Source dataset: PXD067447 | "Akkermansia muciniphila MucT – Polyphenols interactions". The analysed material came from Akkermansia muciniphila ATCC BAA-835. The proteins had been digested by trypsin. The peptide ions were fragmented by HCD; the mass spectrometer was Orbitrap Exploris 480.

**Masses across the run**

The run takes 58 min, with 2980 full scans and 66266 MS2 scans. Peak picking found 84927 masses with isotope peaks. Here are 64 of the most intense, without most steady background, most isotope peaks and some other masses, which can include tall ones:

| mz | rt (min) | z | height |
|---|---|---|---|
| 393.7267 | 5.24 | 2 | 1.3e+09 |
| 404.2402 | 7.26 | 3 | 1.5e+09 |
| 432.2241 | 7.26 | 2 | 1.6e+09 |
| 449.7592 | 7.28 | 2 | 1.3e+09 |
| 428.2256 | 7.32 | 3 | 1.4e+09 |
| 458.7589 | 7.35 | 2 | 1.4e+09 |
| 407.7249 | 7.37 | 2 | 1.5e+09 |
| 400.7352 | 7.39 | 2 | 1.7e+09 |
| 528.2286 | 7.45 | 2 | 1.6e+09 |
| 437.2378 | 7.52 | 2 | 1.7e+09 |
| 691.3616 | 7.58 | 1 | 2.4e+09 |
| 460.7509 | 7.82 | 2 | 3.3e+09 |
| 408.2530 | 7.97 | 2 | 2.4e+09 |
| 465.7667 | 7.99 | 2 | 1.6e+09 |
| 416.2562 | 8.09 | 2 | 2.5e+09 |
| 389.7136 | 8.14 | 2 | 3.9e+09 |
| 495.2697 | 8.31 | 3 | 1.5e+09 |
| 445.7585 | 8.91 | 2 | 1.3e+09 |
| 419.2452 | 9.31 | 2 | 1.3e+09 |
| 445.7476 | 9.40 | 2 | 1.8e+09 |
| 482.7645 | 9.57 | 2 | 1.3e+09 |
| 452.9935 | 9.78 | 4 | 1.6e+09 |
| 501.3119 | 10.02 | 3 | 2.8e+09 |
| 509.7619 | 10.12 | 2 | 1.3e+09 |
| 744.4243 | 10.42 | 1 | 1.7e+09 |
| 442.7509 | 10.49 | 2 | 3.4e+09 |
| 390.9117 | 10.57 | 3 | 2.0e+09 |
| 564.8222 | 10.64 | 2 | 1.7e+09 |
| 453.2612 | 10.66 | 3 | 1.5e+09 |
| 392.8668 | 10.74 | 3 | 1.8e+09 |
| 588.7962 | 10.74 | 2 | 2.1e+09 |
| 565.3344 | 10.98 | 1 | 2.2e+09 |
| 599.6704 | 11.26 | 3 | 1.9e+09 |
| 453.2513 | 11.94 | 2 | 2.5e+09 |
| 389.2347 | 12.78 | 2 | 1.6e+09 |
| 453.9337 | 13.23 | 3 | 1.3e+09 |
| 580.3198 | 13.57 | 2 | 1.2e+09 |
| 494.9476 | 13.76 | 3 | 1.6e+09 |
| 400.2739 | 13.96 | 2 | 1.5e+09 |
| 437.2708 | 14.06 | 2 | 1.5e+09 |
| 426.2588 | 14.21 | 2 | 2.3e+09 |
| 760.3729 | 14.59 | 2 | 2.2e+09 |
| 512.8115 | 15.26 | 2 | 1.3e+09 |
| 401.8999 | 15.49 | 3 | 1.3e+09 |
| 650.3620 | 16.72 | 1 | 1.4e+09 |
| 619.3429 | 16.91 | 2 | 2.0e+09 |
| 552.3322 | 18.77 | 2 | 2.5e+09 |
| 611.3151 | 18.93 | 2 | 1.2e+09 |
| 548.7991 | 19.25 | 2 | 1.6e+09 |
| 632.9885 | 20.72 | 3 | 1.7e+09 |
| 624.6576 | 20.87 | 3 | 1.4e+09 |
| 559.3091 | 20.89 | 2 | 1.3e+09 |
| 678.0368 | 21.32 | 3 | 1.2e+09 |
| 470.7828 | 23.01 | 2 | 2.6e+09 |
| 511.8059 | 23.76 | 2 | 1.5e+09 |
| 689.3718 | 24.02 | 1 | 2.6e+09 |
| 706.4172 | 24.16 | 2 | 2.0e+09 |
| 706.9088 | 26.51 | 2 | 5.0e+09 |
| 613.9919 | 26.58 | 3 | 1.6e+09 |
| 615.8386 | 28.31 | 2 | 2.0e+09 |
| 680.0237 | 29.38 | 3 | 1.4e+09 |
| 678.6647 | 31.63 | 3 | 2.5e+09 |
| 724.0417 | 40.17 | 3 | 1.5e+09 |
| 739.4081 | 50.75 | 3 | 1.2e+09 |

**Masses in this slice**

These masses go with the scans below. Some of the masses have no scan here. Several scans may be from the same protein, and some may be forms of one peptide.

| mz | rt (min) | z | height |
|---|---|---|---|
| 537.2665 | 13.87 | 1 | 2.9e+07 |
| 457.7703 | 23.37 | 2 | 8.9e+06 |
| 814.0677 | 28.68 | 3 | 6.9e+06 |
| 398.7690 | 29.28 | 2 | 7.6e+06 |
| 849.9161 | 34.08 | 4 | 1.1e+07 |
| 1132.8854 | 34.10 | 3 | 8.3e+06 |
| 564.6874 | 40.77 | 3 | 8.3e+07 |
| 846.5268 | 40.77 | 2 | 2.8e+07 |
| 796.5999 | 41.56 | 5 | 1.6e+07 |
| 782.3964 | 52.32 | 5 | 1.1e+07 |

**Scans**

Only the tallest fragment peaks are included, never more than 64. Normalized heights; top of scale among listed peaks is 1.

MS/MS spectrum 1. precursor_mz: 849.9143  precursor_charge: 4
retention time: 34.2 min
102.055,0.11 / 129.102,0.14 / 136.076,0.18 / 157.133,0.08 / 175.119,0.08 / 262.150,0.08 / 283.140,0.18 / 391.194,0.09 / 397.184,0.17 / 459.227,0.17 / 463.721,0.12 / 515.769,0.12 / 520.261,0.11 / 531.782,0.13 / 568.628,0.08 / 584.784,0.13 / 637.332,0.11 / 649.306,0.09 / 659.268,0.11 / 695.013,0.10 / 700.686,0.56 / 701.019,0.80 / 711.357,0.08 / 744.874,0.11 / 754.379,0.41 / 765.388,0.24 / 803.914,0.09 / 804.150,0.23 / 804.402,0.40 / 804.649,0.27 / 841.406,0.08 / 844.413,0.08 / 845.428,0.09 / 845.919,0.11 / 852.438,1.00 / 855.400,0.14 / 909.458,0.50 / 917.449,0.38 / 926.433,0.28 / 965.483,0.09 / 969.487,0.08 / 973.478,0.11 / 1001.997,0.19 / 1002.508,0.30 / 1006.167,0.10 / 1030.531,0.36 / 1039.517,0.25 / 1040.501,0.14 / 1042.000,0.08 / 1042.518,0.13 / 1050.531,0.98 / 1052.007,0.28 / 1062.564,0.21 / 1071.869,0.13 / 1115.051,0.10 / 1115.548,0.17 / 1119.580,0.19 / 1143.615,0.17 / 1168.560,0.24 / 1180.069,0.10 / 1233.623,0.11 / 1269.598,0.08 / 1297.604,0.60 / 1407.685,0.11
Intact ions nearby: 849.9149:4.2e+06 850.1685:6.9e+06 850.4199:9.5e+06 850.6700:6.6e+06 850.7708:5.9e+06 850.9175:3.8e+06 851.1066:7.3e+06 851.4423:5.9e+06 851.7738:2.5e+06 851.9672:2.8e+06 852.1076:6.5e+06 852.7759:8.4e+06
Peak annotations:
mz,ion
175.119,y1 +R
754.379,y13++
803.914,y14++ +V
852.438,y15++ +P
568.628,y15+++
909.458,y16++ +N
1001.997,y18++ +GQ
1050.531,y19++ +P
700.686,y19+++
1115.051,y20++ +E
659.268,b7
855.400,b9 +PV
926.433,b10 +A
463.721,b10++
1039.517,b11 +L
520.261,b11++
1168.560,b12 +E
584.784,b12++
1297.604,b13 +E
649.306,b13++
283.140,int. PGQ
397.184,int. PGQN
102.055,imm(E)
701.019,y19+++ iso1
1002.508,y18++ iso1
1115.548,y20++ iso1
Best candidate: SGGDEGRPVALEEPGQNPVSAAFRQVAEQC(+71.04)AR, 0.30
Protein: Iron-sulfur cluster carrier protein (Amuc_2037, B2UP76), if the peptide is right

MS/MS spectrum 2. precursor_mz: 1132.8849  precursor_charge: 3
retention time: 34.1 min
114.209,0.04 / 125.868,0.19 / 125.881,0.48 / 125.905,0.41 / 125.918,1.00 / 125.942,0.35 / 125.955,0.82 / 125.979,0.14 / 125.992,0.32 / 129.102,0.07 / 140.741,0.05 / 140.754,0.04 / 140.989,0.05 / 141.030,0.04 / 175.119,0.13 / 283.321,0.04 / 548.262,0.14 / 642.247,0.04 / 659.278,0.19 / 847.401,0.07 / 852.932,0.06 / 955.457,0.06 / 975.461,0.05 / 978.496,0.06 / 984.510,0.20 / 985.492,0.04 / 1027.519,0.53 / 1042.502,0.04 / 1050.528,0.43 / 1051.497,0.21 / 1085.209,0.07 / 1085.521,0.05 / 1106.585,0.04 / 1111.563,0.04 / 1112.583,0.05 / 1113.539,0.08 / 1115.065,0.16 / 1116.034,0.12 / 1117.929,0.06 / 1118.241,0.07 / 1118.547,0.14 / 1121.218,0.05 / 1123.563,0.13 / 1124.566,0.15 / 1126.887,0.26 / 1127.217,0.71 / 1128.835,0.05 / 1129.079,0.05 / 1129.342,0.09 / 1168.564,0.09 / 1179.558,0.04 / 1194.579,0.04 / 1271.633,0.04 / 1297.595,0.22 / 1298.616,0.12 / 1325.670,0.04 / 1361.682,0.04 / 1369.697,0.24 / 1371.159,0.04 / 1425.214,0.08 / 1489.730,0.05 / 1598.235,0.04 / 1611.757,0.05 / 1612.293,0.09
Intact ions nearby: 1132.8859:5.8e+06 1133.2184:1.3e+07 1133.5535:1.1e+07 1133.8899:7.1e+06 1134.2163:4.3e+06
Peak annotations:
mz,ion
175.119,y1 +R
548.262,y4 +QC(+71.04)A
847.401,y7 +VAE
975.461,y8 +Q
1050.528,y19++
1115.065,y20++ +E
1179.558,y21++ +E
1271.633,y23++ +AL
1369.697,y25++ +PV
659.278,b7
1168.564,b12
1297.595,b13 +E
1425.214,b28++
1611.757,b31++ +QC(+71.04)A
1113.539,y9-H2O
1489.730,y13-H2O
642.247,b7-NH3
1051.497,b22-NH3++
1126.887,parent-H2O+++
1127.217,parent-NH3+++
Best candidate: SGGDEGRPVALEEPGQNPVSAAFRQVAEQC(+71.04)AR, 0.40
Protein: Iron-sulfur cluster carrier protein (Amuc_2037, B2UP76), if the peptide is right

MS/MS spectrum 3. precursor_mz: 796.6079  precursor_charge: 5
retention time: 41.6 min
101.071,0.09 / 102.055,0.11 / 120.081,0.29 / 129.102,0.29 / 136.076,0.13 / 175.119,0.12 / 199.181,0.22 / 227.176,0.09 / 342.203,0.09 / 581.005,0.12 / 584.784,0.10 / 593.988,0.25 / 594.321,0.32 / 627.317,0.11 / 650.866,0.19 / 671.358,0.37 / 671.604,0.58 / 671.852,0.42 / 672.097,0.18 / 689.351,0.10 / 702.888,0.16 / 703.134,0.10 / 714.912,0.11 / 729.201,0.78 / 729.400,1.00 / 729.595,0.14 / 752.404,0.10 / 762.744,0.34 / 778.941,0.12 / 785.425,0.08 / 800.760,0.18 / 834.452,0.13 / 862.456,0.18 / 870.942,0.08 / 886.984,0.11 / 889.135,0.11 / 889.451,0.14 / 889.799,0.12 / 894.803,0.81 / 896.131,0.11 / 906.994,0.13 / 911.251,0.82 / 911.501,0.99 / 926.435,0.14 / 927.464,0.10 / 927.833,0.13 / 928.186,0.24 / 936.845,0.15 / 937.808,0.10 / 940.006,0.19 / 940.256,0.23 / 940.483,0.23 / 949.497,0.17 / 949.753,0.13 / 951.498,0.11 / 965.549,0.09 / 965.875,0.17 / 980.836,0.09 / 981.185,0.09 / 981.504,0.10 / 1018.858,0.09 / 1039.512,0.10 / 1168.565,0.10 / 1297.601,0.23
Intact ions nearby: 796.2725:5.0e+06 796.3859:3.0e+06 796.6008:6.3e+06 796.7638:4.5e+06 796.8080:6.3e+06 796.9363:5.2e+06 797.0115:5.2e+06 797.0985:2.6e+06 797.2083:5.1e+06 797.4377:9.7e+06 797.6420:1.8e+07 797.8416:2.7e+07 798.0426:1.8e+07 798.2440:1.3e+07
Peak annotations:
mz,ion
175.119,y1 +R
762.744,y20+++
800.760,y21+++ +N
862.456,y23+++ +GQ
894.803,y24+++ +P
937.808,y25+++ +E
980.836,y26+++ +E
926.435,b10
1039.512,b11 +L
1168.565,b12 +E
584.784,b12++
1297.601,b13 +E
101.071,imm(Q)
102.055,imm(E)
120.081,imm(F)
Best candidate: SGGDEGRPVALEEPGQNPVSAAFRQVAEQC(+71.04)ARVVLDR, 0.30
Protein: Iron-sulfur cluster carrier protein (Amuc_2037, B2UP76), if the peptide is right

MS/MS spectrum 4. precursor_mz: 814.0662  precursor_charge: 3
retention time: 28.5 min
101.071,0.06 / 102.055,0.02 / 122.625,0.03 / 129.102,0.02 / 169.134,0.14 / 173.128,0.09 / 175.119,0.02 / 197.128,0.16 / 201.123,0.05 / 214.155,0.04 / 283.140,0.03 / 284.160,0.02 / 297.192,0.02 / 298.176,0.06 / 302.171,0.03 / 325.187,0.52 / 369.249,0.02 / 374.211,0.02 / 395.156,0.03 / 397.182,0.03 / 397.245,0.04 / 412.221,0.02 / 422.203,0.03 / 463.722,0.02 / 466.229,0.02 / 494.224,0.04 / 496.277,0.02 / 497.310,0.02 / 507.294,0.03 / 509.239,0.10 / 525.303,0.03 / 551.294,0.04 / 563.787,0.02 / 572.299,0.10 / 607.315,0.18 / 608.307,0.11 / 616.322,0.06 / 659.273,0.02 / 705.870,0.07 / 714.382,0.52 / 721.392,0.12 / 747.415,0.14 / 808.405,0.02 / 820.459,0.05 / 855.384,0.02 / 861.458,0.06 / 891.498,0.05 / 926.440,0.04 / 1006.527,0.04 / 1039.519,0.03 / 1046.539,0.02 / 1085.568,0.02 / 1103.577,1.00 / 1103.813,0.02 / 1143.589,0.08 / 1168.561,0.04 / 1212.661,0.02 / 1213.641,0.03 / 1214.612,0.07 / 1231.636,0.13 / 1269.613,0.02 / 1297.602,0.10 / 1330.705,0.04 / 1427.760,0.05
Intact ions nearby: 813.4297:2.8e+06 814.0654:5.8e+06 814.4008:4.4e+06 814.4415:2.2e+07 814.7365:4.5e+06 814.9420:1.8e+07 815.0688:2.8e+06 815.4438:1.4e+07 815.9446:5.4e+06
Peak annotations:
mz,ion
175.119,y1 +R
551.294,y5
747.415,y7 +PV
374.211,y7++
861.458,y8 +N
1046.539,y10 +GQ
1143.589,y11 +P
572.299,y11++
659.273,b7
926.440,b10 +PVA
463.722,b10++
1039.519,b11 +L
1168.561,b12 +E
1297.602,b13 +E
563.787,y11-NH3++
1269.613,a13
101.071,imm(Q)
102.055,imm(E)
Best candidate: SGGDEGRPVALEEPGQNPVSAAFR, 0.90
Protein: Iron-sulfur cluster carrier protein (Amuc_2037, B2UP76)

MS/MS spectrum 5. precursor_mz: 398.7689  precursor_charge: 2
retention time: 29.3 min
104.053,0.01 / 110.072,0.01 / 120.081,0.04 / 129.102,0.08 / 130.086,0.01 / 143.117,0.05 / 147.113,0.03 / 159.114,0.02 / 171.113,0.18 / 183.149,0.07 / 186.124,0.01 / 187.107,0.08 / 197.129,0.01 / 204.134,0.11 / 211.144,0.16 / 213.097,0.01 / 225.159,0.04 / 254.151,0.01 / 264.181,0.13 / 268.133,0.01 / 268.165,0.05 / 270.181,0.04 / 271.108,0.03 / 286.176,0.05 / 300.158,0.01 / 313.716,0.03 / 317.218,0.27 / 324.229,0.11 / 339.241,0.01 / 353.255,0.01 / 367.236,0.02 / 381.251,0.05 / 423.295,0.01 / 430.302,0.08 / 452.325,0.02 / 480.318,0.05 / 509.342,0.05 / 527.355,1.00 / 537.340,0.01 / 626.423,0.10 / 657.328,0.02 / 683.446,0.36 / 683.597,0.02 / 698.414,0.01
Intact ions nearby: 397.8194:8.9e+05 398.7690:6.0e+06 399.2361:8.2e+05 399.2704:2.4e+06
Peak annotations:
mz,ion
147.113,y1 +K
204.134,y2 +G
317.218,y3 +L
430.302,y4 +L
527.355,y5 +P
264.181,y5++
626.423,y6 +V
313.716,y6++
683.446,y7 +G
171.113,b2 +LG
270.181,b3 +V
367.236,b4 +P
480.318,b5 +L
129.102,y1-H2O
130.086,y1-NH3
186.124,y2-H2O
187.107,y2-NH3
143.117,a2
339.241,a4
452.325,a5
183.149,int. PL-CO
197.129,int. VP
211.144,int. PL
254.151,int. GVP
324.229,int. PLL
381.251,int. PLLG
423.295,int. VPLL
Best candidate: LGVPLLGK, 0.99
Protein: Iron-sulfur cluster carrier protein (Amuc_2037, B2UP76)

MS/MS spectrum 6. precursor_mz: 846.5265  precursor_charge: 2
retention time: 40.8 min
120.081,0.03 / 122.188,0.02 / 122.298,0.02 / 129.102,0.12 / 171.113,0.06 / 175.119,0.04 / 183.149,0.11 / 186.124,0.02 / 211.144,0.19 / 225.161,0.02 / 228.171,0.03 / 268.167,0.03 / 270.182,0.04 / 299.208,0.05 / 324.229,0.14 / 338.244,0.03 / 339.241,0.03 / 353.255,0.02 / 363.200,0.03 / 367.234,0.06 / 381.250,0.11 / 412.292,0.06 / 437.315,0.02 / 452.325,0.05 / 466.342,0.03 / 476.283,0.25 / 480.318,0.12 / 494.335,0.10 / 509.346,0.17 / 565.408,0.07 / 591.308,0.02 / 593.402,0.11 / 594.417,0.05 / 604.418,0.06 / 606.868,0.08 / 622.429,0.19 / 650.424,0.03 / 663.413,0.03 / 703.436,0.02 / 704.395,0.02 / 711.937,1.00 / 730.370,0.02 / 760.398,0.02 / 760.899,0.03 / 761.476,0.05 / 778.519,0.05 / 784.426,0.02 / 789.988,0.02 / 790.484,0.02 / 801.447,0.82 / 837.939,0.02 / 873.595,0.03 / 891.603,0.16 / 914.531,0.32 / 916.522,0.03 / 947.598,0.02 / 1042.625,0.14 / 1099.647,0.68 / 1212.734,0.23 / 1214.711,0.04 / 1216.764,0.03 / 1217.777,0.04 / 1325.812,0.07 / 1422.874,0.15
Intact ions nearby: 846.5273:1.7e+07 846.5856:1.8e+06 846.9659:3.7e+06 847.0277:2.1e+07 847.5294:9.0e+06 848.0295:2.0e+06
Compared with scan 5, the neutral mass is about 895.52 Da heavier. Shared peaks include that scan's b2, b3, b4 and b5. Shifted by that mass: scan 5's y1 to 1042.625 (y9 here), y2 to 1099.647 (y10 here), y3 to 1212.734 (y11 here), y4 to 1325.812 (y12 here), y5 to 1422.874 (y13 here).
Peak annotations:
mz,ion
175.119,y1 +R
363.200,y3 +ST
476.283,y4 +I
591.308,y5 +D
704.395,y6 +L
801.447,y7 +P
914.531,y8 +I
1042.625,y9 +K
1099.647,y10 +G
1212.734,y11 +L
606.868,y11++
1325.812,y12 +L
663.413,y12++
1422.874,y13 +P
711.937,y13++
761.476,y14++ +V
789.988,y15++ +G
171.113,b2 +LG
270.182,b3 +V
367.234,b4 +P
480.318,b5 +L
593.402,b6 +L
650.424,b7 +G
778.519,b8 +K
891.603,b9 +I
1216.764,b12 +PLD
784.426,y7-NH3
381.250,b8-NH3++
873.595,b9-H2O
339.241,a4
452.325,a5
565.408,a6
622.429,a7
183.149,int. PL-CO
186.124,int. GK
211.144,int. PL
299.208,int. LGK
324.229,int. PLL
412.292,int. LLGK
509.346,int. PLLGK
790.484,y15++ iso1
1217.777,b12 iso1
Best candidate: LGVPLLGKIPLDISTR, 0.99
Protein: Iron-sulfur cluster carrier protein (Amuc_2037, B2UP76)

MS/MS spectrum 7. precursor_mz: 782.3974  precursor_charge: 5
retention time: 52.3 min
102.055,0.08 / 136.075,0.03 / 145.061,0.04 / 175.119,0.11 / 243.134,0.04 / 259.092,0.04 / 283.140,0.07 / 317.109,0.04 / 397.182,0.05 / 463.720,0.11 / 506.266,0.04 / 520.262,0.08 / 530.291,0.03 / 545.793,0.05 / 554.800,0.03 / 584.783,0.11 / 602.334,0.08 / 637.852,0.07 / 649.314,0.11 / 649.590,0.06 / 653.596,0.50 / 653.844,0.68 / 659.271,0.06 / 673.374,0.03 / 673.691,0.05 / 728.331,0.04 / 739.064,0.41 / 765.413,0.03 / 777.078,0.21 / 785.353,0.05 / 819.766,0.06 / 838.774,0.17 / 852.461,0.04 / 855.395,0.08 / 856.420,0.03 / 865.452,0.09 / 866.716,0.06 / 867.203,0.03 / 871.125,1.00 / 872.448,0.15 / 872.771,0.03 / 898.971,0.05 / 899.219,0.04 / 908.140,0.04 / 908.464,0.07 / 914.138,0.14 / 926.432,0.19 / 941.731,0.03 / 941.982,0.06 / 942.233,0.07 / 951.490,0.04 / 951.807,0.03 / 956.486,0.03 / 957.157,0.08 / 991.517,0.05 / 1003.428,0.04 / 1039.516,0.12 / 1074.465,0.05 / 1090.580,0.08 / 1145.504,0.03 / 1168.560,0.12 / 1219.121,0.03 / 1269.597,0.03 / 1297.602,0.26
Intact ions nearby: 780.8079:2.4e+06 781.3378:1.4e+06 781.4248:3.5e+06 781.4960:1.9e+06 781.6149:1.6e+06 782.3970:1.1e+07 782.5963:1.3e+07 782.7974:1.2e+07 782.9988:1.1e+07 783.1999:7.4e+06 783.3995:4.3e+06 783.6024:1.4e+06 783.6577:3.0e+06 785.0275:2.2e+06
Relative to scan 4, this peptide measures about 1467.77 Da heavier. Shared peaks include scan 4's b7, b10, b10++, b11, b12, b13 and y1.
Peak annotations:
mz,ion
175.119,y1 +R
530.291,y9++
673.691,y18+++
739.064,y20+++ +PV
777.078,y21+++ +N
819.766,y22+++ +Q
838.774,y23+++ +G
871.125,y24+++ +P
914.138,y25+++ +E
957.157,y26+++ +E
145.061,b2 +SG
317.109,b4 +GD
659.271,b7 +EGR
855.395,b9 +PV
926.432,b10 +A
463.720,b10++
1039.516,b11 +L
520.262,b11++
1168.560,b12 +E
584.783,b12++
1297.602,b13 +E
243.134,int. LE
259.092,int. EE
283.140,int. PGQ
397.182,int. PGQN
102.055,imm(E)
Best candidate: SGGDEGRPVALEEPGQNPVSAAFRQVAEQCARVVLDR, 0.90
Protein: Iron-sulfur cluster carrier protein (Amuc_2037, B2UP76)

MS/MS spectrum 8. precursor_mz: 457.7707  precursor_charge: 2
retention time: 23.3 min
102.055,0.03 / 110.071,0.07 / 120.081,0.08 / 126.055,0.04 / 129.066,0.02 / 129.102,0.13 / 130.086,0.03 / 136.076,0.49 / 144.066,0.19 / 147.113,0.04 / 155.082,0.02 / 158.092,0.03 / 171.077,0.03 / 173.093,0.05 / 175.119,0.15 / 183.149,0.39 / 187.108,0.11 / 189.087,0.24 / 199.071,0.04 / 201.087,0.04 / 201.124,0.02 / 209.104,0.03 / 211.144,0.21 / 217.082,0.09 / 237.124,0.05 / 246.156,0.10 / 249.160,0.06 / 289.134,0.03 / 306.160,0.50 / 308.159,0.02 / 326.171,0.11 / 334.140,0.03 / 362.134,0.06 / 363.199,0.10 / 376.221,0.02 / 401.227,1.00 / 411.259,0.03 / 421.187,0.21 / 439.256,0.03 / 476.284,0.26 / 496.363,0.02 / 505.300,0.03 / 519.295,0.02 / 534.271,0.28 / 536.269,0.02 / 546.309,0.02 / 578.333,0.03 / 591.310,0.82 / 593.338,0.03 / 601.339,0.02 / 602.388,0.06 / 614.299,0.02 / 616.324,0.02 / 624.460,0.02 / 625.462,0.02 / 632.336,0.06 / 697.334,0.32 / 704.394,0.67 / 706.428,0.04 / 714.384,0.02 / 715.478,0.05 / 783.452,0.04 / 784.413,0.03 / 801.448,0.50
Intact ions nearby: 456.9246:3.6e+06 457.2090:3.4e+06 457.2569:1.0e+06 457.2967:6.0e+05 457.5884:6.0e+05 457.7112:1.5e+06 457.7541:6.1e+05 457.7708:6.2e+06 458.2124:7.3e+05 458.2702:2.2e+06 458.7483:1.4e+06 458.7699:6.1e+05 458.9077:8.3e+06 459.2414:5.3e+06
Relative to scan 6, this peptide measures about 777.51 Da lighter. Shared peaks include that scan's y1, y3, y4, y5, y6 and y7. Moved by the same mass, divided by the ion's charge: scan 6's b12 to 439.256 (b4 here), y15++ to 401.227 (y7++ here).
Peak annotations:
mz,ion
175.119,y1 +R
363.199,y3 +ST
476.284,y4 +I
591.310,y5 +D
704.394,y6 +L
801.448,y7 +P
401.227,y7++
211.144,b2 +IP
439.256,b4 +LD
158.092,y1-NH3
183.149,a2
411.259,a4
171.077,int. ST-H2O
189.087,int. ST
201.124,int. IS
326.171,int. PLD
Best candidate: IPLDISTR, 0.99
Protein: Iron-sulfur cluster carrier protein (Amuc_2037, B2UP76)

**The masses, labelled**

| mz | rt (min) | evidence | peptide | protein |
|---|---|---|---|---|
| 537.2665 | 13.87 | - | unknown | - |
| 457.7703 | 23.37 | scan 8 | IPLDISTR | Iron-sulfur cluster carrier protein (B2UP76) |
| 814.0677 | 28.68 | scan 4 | SGGDEGRPVALEEPGQNPVSAAFR | Iron-sulfur cluster carrier protein (B2UP76) |
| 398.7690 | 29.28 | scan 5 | LGVPLLGK | Iron-sulfur cluster carrier protein (B2UP76) |
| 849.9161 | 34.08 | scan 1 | SGGDEGRPVALEEPGQNPVSAAFRQVAEQC(+71.04)AR (only a guess) | Iron-sulfur cluster carrier protein (B2UP76), if the peptide is right |
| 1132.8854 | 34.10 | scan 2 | SGGDEGRPVALEEPGQNPVSAAFRQVAEQC(+71.04)AR (only a guess) | Iron-sulfur cluster carrier protein (B2UP76), if the peptide is right |
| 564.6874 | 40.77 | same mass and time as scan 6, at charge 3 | LGVPLLGKIPLDISTR | Iron-sulfur cluster carrier protein (B2UP76) |
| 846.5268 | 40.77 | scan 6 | LGVPLLGKIPLDISTR | Iron-sulfur cluster carrier protein (B2UP76) |
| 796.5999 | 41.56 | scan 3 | SGGDEGRPVALEEPGQNPVSAAFRQVAEQC(+71.04)ARVVLDR (only a guess) | Iron-sulfur cluster carrier protein (B2UP76), if the peptide is right |
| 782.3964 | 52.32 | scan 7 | SGGDEGRPVALEEPGQNPVSAAFRQVAEQCARVVLDR | Iron-sulfur cluster carrier protein (B2UP76) |

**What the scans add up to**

- Scans 4, 5, 6, 7 and 8: 5 peptides of Iron-sulfur cluster carrier protein (Amuc_2037, B2UP76). These scans cover residues 306-358 of its 358 residues. Scans 1, 2 and 3 may belong here too.